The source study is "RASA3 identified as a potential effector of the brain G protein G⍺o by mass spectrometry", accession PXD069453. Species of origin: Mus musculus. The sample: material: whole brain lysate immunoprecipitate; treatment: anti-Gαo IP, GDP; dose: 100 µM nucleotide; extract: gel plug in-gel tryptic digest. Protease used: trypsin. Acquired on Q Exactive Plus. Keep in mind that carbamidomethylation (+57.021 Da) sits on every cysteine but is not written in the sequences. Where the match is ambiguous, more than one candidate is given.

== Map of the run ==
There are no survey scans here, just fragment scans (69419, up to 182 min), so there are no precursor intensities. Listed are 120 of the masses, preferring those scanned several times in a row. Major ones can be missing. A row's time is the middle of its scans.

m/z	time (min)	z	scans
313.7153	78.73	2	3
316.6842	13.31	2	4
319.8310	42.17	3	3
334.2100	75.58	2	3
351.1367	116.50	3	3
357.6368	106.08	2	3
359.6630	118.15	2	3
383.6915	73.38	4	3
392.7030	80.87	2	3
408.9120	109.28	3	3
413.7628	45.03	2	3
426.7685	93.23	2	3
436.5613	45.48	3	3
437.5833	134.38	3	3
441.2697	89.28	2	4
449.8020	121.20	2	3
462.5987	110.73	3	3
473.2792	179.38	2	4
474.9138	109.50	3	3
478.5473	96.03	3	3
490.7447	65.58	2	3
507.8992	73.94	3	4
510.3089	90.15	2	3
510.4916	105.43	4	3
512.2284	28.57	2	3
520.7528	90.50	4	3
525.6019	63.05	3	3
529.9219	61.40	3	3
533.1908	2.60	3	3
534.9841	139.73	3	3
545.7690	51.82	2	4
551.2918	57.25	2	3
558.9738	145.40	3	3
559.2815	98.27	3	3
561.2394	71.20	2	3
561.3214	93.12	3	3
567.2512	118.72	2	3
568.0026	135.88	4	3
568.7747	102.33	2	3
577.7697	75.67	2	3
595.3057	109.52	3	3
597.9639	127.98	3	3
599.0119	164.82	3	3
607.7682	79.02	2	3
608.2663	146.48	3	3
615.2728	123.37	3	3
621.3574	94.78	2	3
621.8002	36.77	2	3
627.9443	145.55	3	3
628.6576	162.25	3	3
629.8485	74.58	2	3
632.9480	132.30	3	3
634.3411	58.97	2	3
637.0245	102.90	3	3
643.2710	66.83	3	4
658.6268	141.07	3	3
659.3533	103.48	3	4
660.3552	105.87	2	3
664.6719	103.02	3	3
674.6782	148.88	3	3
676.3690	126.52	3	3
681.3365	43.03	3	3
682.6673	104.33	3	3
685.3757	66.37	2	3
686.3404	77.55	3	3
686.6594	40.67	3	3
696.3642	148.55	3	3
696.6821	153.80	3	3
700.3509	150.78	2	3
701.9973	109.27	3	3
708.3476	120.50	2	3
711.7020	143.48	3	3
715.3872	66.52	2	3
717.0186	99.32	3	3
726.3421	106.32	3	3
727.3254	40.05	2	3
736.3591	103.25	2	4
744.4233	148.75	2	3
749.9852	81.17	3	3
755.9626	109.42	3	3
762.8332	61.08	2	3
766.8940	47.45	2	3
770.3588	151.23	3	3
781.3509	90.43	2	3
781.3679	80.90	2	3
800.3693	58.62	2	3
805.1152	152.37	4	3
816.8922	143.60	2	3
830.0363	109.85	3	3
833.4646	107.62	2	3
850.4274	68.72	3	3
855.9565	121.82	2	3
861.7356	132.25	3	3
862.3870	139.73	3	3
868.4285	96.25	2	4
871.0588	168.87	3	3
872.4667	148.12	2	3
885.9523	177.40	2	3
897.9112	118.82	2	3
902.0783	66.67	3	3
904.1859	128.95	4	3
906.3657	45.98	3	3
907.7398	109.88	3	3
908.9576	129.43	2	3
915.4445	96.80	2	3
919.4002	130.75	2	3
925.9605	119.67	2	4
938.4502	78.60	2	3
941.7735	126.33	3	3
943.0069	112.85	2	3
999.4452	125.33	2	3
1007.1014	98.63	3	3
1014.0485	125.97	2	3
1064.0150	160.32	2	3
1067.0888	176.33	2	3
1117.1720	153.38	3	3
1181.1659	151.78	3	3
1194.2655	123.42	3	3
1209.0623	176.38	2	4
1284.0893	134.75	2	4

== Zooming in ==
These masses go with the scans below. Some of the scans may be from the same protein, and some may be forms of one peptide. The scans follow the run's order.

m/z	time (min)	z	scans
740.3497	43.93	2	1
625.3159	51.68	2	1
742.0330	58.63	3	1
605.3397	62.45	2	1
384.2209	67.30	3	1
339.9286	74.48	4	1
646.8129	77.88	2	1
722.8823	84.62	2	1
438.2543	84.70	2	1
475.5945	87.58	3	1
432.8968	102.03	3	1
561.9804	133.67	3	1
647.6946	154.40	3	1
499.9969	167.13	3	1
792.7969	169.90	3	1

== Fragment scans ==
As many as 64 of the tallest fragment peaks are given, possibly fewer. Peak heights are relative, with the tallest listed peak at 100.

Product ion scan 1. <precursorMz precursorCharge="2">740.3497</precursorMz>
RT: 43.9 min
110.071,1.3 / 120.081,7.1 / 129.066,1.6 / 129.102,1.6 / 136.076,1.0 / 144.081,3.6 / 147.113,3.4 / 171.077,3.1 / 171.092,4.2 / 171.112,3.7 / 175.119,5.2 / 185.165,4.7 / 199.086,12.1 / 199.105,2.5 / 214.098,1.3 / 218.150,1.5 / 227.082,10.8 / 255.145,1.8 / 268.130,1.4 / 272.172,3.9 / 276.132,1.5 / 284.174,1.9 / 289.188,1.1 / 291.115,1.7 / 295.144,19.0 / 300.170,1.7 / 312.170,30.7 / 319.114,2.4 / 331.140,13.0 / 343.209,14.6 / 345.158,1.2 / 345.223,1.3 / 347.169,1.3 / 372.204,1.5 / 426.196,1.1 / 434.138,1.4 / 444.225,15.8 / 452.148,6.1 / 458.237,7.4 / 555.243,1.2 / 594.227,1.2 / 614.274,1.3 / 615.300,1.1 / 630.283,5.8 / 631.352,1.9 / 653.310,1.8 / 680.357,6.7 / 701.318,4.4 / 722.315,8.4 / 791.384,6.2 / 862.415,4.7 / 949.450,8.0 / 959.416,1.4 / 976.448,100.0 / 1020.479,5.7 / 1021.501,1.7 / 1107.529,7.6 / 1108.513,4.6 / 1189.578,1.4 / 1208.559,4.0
Call: SSPTSASACGTQGLR (confidence 90%)
From: Neuron navigator 3 (Nav3, Q80TN7)
Assigned peaks:
175.12,y1
345.22,y3
631.35,y6
653.31,y13²⁺
791.38,y7
862.42,y8
949.45,y9
1020.48,y10
1107.53,y11
1208.56,y12

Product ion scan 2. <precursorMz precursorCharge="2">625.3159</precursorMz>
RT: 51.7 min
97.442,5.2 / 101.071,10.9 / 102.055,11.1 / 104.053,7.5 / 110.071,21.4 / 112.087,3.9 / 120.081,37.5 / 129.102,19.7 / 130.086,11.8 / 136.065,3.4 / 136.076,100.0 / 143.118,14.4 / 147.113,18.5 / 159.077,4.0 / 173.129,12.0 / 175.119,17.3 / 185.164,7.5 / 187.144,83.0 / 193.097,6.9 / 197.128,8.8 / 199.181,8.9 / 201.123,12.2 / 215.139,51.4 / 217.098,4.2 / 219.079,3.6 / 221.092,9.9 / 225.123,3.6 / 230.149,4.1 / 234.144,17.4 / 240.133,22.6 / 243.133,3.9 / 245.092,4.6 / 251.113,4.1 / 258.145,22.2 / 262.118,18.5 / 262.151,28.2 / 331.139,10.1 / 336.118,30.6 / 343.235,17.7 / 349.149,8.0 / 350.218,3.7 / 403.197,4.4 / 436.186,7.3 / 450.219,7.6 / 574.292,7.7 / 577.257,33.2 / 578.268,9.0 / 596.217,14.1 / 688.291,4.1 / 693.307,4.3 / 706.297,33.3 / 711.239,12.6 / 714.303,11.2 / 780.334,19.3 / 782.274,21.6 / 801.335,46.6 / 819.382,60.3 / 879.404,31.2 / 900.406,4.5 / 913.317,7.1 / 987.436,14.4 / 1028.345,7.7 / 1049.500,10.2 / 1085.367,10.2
Call: LSGIVSDQTN[+0.9840]SK (confidence 95%)
From: DmX-like protein 2 (Dmxl2, Q8BPN8)
Assigned peaks:
101.07,imm(Q)
129.10,y1-H2O
130.09,y1-NH3
147.11,y1
173.13,a2
201.12,b2
230.15,a3
234.14,y2
240.13,b3-H2O
258.15,b3
450.22,y4
693.31,y6
780.33,y7
879.40,y8
1049.50,y10

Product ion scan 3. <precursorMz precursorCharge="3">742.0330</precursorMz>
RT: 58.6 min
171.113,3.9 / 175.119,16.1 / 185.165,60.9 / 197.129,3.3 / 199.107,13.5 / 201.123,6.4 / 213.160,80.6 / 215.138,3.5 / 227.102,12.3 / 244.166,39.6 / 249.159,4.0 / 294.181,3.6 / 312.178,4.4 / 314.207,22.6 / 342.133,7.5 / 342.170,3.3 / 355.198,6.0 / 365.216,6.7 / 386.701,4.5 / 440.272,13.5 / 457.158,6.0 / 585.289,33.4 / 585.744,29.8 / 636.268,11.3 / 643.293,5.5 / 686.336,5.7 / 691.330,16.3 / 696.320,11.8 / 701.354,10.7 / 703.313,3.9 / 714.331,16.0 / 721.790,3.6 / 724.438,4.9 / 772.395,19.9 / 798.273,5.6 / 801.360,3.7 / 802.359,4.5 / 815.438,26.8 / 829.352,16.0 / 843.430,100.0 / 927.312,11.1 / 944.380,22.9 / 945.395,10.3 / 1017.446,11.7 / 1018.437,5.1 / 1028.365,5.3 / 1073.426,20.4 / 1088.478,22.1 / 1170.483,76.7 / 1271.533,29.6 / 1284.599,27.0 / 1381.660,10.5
Call: RQSESIAAPPVASEDMDKHR (confidence 99%)
From: DmX-like protein 2 (Dmxl2, Q8BPN8)
Assigned peaks:
175.12,y1
294.18,internal PPV
312.18,y2
355.20,internal PVAS
365.22,internal APPV
386.70,b7²⁺
440.27,y3
686.34,y5
691.33,y12²⁺
701.35,b6
772.40,b7
801.36,y6
815.44,a8
843.43,b8
1017.45,y8
1088.48,y9
1284.60,y11
1381.66,y12

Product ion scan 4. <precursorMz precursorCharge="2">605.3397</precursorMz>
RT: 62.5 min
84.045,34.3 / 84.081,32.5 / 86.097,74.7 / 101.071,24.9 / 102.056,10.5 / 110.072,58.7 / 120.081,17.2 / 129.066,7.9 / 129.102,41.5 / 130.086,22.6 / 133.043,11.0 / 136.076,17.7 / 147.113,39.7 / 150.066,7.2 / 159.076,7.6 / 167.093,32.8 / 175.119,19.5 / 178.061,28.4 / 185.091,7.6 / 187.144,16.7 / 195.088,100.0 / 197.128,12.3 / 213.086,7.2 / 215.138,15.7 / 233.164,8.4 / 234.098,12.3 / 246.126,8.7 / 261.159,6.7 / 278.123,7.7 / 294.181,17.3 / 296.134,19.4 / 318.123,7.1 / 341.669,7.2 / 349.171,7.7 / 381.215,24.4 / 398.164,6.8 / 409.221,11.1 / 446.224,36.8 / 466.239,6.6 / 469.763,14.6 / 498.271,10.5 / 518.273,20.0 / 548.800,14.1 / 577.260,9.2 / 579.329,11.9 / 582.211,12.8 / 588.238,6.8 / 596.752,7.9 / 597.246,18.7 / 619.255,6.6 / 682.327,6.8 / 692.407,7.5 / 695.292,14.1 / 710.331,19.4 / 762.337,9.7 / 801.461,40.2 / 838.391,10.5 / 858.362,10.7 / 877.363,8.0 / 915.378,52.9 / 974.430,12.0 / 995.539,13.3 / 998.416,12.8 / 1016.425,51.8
Call: LTGHGLIHSFK (confidence 99%)
From: DmX-like protein 2 (Dmxl2, Q8BPN8)
Assigned peaks:
84.08,imm(K-NH3)
86.10,imm(L/I)
110.07,imm(H)
120.08,imm(F)
129.10,y1-H2O
130.09,y1-NH3
147.11,y1
187.14,a2
197.13,b2-H2O
215.14,b2
278.12,internal TGH-H2O
294.18,y2
296.13,internal TGH
381.22,y3
409.22,b4
466.24,b5
469.76,y8²⁺
498.27,y9²⁺
518.27,y4
548.80,y10²⁺
579.33,b6
692.41,b7
801.46,y7
995.54,y9

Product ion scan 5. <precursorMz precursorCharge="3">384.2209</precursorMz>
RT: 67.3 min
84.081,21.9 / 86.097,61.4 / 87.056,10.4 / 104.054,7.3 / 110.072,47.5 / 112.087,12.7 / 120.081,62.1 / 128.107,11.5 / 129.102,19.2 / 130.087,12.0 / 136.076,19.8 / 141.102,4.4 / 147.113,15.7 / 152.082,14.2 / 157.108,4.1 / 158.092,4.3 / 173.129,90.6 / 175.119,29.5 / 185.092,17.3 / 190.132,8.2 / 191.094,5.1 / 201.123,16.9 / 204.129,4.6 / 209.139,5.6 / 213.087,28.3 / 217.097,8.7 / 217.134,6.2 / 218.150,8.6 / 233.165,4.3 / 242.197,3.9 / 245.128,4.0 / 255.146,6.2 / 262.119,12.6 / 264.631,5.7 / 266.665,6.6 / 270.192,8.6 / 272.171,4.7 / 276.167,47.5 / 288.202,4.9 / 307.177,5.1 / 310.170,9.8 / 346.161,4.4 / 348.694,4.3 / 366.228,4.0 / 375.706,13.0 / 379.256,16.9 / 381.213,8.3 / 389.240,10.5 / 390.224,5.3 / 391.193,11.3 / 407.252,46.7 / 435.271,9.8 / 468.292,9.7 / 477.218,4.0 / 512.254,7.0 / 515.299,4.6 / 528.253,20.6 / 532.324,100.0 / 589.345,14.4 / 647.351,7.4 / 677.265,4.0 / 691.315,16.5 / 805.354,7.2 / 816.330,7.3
Call: RLHPDPFLR (confidence 99%)
From: DmX-like protein 2 (Dmxl2, Q8BPN8)
Assigned peaks:
86.10,imm(L/I)
110.07,imm(H)
112.09,imm(R-NH3)
120.08,imm(F)
157.11,y1-H2O
158.09,y1-NH3
175.12,y1
185.09,internal PD-CO
204.13,b3²⁺
213.09,internal PD
217.13,internal PF-CO
242.20,a2
245.13,internal PF
266.67,y4²⁺
270.19,b2
288.20,y2
310.17,b5²⁺
379.26,a3
389.24,b3-H2O
390.22,b3-NH3
407.25,b3
435.27,y3
515.30,y4-NH3
532.32,y4
647.35,y5

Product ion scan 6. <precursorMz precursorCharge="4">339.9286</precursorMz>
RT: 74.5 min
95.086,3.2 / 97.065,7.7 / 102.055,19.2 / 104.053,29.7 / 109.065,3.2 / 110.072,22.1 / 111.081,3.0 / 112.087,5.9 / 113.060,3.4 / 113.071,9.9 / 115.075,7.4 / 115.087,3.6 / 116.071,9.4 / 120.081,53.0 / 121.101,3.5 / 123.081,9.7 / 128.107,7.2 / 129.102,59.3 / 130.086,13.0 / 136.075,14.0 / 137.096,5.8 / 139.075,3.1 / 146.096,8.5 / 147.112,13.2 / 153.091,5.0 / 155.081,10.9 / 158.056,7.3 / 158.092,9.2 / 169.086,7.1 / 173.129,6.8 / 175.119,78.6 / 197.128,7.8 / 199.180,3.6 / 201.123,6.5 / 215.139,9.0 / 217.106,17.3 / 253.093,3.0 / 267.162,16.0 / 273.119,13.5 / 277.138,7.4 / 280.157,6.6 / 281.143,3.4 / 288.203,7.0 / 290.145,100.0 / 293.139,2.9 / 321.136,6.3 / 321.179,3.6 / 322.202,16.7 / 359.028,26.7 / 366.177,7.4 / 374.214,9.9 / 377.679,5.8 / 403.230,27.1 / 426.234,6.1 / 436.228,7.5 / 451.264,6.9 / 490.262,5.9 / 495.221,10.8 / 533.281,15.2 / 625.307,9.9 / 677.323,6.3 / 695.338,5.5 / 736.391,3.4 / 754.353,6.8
Call: MKLDHELSLDR (confidence 99%)
From: DmX-like protein 2 (Dmxl2, Q8BPN8)
Assigned peaks:
102.06,imm(E)
104.05,imm(M)
110.07,imm(H)
112.09,imm(R-NH3)
158.09,y1-NH3
175.12,y1
273.12,y2-NH3
290.15,y2
366.18,internal LDH
377.68,b6²⁺
403.23,y3
490.26,y4
495.22,internal LDHE
625.31,b5
754.35,b6

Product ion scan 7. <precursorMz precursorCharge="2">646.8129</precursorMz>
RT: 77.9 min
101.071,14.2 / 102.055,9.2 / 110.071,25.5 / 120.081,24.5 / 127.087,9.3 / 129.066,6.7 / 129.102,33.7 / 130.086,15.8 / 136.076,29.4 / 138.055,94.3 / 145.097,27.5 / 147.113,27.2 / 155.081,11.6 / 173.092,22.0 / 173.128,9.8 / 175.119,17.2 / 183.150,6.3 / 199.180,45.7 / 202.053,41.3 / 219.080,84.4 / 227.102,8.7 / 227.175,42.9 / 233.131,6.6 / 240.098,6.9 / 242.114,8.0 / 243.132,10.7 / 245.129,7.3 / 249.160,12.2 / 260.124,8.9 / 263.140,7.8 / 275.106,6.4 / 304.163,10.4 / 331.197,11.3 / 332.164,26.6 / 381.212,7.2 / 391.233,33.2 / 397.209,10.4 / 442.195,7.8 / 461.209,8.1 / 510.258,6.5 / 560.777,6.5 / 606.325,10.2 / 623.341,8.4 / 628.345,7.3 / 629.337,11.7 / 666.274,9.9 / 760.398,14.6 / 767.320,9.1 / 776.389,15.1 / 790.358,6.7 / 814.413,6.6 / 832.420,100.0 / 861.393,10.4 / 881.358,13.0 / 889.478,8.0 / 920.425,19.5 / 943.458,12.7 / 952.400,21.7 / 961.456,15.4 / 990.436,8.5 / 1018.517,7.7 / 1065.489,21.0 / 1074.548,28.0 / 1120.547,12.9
Call: AM[+15.9949]LEPENTPFK (confidence 99%)
From: DmX-like protein 2 (Dmxl2, Q8BPN8)
Assigned peaks:
102.06,imm(E)
120.08,imm(F)
129.10,y1-H2O
130.09,y1-NH3
147.11,y1
155.08,b2-CH4SO
219.08,b2
332.16,b3
391.23,y3
397.21,b4-CH4SO
442.20,internal PENT
461.21,b4
606.33,y5
814.41,y7-H2O
832.42,y7
943.46,y8-H2O
961.46,y8
1074.55,y9

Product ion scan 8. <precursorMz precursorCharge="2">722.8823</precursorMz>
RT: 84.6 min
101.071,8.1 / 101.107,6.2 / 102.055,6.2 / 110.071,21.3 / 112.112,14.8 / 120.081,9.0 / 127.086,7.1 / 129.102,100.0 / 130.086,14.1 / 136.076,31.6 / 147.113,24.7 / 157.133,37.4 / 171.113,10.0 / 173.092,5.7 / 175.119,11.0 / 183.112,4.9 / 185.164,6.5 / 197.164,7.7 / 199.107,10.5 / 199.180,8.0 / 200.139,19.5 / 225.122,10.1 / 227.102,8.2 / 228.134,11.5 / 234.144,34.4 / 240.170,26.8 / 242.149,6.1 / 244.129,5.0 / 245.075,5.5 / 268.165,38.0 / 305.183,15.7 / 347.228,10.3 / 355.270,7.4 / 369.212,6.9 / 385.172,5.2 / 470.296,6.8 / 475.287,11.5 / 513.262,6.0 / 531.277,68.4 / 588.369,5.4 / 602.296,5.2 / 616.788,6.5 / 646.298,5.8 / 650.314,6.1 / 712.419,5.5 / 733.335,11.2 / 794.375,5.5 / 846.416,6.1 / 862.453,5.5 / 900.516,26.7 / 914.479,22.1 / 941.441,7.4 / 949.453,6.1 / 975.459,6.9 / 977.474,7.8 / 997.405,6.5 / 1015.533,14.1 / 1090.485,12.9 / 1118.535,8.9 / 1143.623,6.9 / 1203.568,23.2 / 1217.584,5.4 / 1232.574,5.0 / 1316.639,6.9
Call: KLLDELSDPEASK (confidence 99%)
From: DmX-like protein 2 (Dmxl2, Q8BPN8)
Assigned peaks:
101.11,a1
102.06,imm(E)
129.10,y1-H2O
130.09,y1-NH3
147.11,y1
234.14,y2
305.18,y3
355.27,b3
385.17,internal PEAS
470.30,b4
513.26,y5-H2O
531.28,y5
646.30,y6
650.31,y12-NH3²⁺
712.42,b6
733.34,y7
846.42,y8
914.48,b8
975.46,y9
1090.49,y10
1203.57,y11
1316.64,y12

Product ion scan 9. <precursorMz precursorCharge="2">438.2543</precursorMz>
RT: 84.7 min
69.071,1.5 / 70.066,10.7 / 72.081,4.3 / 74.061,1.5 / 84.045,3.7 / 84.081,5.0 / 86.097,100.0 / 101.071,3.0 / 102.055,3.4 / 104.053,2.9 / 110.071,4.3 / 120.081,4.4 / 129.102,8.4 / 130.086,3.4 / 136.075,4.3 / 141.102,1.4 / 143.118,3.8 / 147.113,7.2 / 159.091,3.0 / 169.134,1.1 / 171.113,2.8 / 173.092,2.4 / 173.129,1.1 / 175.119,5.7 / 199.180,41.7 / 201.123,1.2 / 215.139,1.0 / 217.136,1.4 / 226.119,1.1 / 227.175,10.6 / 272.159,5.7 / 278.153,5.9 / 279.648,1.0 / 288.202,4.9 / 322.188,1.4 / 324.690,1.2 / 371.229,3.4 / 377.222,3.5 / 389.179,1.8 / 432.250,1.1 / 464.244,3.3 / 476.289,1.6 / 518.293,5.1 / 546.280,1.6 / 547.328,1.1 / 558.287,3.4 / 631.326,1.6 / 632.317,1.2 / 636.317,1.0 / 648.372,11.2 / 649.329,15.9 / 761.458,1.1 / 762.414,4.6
Call: ILMTELR (confidence 98%)
From: DmX-like protein 2 (Dmxl2, Q8BPN8)
Assigned peaks:
74.06,imm(T)
84.05,imm(E-H2O)
86.10,imm(L/I)
102.06,imm(E)
104.05,imm(M)
175.12,y1
199.18,a2
227.18,b2
288.20,y2
518.29,y4
631.33,y5-H2O
649.33,y5
762.41,y6

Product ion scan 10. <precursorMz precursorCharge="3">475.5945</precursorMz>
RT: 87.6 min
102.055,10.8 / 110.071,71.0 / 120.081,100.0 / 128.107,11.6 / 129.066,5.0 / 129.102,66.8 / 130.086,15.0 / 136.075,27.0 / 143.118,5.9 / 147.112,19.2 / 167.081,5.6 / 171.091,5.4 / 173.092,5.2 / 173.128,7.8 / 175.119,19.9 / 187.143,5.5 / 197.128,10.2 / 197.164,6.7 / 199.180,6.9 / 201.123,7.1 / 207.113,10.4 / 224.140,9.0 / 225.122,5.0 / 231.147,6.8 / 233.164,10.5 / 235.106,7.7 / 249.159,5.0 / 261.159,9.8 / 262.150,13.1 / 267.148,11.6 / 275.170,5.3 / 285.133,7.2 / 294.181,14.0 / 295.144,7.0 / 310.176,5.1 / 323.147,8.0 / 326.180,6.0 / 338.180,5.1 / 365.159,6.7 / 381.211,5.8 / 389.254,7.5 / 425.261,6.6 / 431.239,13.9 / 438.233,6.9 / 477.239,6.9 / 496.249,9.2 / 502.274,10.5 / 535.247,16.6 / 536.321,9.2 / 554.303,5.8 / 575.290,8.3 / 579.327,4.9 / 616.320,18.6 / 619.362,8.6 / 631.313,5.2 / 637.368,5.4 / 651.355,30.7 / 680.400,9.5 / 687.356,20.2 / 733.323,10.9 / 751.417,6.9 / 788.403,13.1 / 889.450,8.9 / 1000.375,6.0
Call: KLFFTTANAHFK (confidence 99%)
From: DmX-like protein 2 (Dmxl2, Q8BPN8)
Assigned peaks:
110.07,imm(H)
120.08,imm(F)
129.10,y1-H2O
130.09,y1-NH3
147.11,y1
173.09,internal TA
233.16,internal LF-CO
261.16,internal LF
267.15,internal FF-CO
285.13,internal HF
294.18,y2
295.14,internal FF
323.15,internal NAH
389.25,b3
431.24,y3
502.27,y4
536.32,b4
616.32,y5
619.36,b5-H2O
637.37,b5
687.36,y6
788.40,y7
889.45,y8

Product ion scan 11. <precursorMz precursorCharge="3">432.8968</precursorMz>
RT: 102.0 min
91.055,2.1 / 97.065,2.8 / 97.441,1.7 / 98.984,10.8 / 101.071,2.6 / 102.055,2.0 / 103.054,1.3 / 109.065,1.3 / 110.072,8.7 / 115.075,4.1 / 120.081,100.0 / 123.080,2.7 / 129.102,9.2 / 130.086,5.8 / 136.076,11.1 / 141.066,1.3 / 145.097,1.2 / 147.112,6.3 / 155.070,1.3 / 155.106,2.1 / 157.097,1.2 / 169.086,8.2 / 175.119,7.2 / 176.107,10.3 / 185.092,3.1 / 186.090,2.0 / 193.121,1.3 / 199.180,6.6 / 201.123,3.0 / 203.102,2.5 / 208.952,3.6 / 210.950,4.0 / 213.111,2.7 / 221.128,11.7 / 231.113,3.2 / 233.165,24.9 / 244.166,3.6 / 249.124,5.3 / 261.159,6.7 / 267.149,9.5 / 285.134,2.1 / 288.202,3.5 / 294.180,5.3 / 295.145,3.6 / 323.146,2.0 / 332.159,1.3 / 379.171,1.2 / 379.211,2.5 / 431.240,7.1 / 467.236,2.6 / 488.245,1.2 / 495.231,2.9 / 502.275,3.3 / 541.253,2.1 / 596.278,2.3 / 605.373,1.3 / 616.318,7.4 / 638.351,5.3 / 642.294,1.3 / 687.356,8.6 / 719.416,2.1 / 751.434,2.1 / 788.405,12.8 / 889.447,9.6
Relative to scan 10, this peptide measures about 128.09 Da lighter. Recurring here: scan 10's y1, y2, y3, y4, y5, y6, y7 and y8. Moved by the same mass: scan 10's b3 to 261.16 (b2 here).
Call: LFFTTANAHFK (confidence 99%)
From: DmX-like protein 2 (Dmxl2, Q8BPN8)
Assigned peaks:
110.07,imm(H)
120.08,imm(F)
129.10,y1-H2O
130.09,y1-NH3
147.11,y1
185.09,internal TT-H2O
203.10,internal TT
221.13,internal FT-CO
231.11,internal FT-H2O
233.17,a2
249.12,internal FT
261.16,b2
267.15,internal FF-CO
285.13,internal HF
294.18,y2
295.15,internal FF
323.15,internal NAH
431.24,y3
502.28,y4
616.32,y5
687.36,y6
788.41,y7
889.45,y8

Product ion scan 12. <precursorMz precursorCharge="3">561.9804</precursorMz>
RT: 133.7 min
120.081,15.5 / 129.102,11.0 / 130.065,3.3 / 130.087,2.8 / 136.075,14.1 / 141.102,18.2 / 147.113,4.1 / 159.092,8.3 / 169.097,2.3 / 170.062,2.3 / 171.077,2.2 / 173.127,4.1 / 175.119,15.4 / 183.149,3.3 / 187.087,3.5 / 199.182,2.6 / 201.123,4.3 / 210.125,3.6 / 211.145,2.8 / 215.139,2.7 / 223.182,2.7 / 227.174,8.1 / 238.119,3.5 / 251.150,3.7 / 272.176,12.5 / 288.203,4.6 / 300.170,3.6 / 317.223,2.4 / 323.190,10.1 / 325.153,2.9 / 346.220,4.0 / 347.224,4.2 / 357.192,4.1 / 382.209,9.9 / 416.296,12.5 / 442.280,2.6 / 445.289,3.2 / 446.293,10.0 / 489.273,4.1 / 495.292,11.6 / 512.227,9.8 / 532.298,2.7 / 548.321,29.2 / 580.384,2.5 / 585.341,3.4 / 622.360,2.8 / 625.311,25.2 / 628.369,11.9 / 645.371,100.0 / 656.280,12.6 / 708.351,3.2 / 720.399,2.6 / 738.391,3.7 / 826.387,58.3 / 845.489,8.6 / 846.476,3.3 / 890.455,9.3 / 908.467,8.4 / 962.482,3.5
Call: LHTCLLTSLPPLYR (confidence 99%)
From: DmX-like protein 2 (Dmxl2, Q8BPN8)
Assigned peaks:
136.08,imm(Y)
173.13,internal SL-CO
175.12,y1
183.15,internal LP-CO
199.18,internal LL-CO
201.12,internal SL
211.15,internal LP
215.14,internal LT
227.17,internal LL
251.15,b2
323.19,y5²⁺
512.23,b4
548.32,y4
625.31,b5
645.37,y5
738.39,b6
845.49,y7
908.47,b8-H2O

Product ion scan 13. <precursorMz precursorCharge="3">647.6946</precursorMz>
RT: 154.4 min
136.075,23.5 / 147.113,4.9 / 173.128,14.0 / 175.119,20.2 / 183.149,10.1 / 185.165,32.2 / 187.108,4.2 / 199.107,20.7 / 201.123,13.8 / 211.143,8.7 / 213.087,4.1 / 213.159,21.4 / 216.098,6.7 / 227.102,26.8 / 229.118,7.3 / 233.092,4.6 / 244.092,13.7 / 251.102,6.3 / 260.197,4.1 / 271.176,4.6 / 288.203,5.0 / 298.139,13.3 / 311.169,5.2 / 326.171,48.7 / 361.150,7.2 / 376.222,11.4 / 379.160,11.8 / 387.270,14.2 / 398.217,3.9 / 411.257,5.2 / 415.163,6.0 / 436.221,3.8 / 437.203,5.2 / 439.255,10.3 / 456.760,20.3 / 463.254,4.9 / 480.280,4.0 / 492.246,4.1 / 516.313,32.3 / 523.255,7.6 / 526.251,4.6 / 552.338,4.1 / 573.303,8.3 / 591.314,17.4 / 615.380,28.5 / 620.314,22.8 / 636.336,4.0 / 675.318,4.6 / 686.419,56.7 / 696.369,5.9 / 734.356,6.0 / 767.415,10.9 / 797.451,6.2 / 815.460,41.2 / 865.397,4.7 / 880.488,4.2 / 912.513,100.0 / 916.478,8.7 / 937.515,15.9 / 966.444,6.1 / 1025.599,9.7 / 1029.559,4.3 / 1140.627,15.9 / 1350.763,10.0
Call: LVYSQPLDLPEAVEVIR (confidence 99%)
From: DmX-like protein 2 (Dmxl2, Q8BPN8)
Assigned peaks:
136.08,imm(Y)
175.12,y1
183.15,internal PL-CO
185.17,a2
199.11,internal PE-CO
201.12,internal LD-CO
211.14,internal PL
213.16,b2
216.10,internal SQ
227.10,internal PE
229.12,internal LD
233.09,internal YS-H2O
251.10,internal YS
271.18,y2-NH3
288.20,y2
298.14,internal PEA
326.17,internal PLD
361.15,internal YSQ-H2O
376.22,b3
379.16,internal YSQ
387.27,y3
439.26,internal PLDL
456.76,y8²⁺
463.25,b4
516.31,y4
526.25,internal PEAVE
573.30,b5-H2O
591.31,b5
615.38,y5
686.42,y6
797.45,y7-H2O
815.46,y7
912.51,y8
916.48,b8
1025.60,y9
1029.56,b9
1140.63,y10
1350.76,y12

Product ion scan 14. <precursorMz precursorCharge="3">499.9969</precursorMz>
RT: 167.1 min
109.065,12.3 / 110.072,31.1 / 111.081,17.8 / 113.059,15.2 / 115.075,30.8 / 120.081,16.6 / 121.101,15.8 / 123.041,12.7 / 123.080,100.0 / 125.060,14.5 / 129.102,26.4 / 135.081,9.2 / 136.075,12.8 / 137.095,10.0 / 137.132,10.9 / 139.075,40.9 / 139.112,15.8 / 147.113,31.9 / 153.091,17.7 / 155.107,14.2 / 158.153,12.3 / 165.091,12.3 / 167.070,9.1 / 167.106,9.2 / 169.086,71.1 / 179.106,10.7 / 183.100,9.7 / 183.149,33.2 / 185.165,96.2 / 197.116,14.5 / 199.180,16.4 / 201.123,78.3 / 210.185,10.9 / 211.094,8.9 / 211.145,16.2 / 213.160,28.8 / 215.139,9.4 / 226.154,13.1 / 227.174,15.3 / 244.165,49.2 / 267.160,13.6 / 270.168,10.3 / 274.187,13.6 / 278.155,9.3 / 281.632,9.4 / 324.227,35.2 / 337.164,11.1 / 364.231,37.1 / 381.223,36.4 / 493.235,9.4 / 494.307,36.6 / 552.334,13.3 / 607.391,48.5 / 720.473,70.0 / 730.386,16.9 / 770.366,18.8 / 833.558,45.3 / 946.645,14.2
Call: VLEPLLLLLLHPK (confidence 99%)
From: Protein DOP1A (Dop1a, Q8BL99)
Assigned peaks:
110.07,imm(H)
129.10,y1-H2O
147.11,y1
185.17,a2
213.16,b2
226.15,y2-H2O
244.17,y2
324.23,internal PLL
364.23,internal LLH
381.22,y3
494.31,y4
552.33,b5
607.39,y5
720.47,y6
833.56,y7
946.65,y8

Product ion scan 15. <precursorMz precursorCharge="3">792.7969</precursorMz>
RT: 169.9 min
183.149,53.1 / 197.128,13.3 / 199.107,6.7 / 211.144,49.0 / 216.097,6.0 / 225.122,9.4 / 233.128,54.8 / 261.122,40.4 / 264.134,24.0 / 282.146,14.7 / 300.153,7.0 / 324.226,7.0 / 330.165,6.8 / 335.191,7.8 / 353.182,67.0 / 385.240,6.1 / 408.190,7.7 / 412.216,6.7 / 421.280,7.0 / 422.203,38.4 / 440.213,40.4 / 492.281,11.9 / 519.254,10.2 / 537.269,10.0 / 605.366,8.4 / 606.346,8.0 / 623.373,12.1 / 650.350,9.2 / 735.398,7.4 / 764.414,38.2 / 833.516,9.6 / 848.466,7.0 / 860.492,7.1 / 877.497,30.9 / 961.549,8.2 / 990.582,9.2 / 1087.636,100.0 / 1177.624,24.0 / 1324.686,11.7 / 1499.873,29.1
Call: QLQSPLPLPTTLPLLSASIASTK (confidence 90%)
From: DmX-like protein 2 (Dmxl2, Q8BPN8)
Assigned peaks:
183.15,internal PL-CO
199.11,internal PT
211.14,internal PL
216.10,internal QS
225.12,b2-NH3
282.15,internal PTT-H2O
300.15,internal PTT
324.23,internal LPL
335.19,y3
353.18,b3-NH3
421.28,internal PLPL
440.21,b4-NH3
537.27,b5-NH3
606.35,y6
623.37,internal PLPTTL
650.35,b6-NH3
764.41,y8
860.49,b8-NH3
990.58,y10
1087.64,y11
1499.87,b14

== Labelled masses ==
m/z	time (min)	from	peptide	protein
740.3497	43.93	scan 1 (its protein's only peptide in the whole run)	SSPTSASACGTQGLR	Nav3 (rests on one peptide)
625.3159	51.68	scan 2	LSGIVSDQTN[+0.9840]SK	Dmxl2
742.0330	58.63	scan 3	RQSESIAAPPVASEDMDKHR	Dmxl2
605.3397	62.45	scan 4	LTGHGLIHSFK	Dmxl2
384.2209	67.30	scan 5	RLHPDPFLR	Dmxl2
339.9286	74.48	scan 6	MKLDHELSLDR	Dmxl2
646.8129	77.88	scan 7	AM[+15.9949]LEPENTPFK	Dmxl2
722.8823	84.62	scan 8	KLLDELSDPEASK	Dmxl2
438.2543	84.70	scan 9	ILMTELR	Dmxl2
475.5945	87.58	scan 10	KLFFTTANAHFK	Dmxl2
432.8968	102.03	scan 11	LFFTTANAHFK	Dmxl2
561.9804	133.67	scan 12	LHTCLLTSLPPLYR	Dmxl2
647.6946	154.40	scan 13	LVYSQPLDLPEAVEVIR	Dmxl2
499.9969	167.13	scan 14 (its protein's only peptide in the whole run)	VLEPLLLLLLHPK	Dop1a (rests on one peptide)
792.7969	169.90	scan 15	QLQSPLPLPTTLPLLSASIASTK	Dmxl2

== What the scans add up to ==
- Scans 2, 3, 4, 5, 6, 7, 8, 9, 10, 11, 12, 13 and 15: 13 peptides of DmX-like protein 2 (Dmxl2, Q8BPN8). These scans cover residues 444-454, 800-812, 977-993, 1198-1209, 1574-1587, 1789-1797, 1882-1893, 2045-2051, 2189-2211, 2392-2411, 2588-2598 and 2967-2977 of its 3032 residues.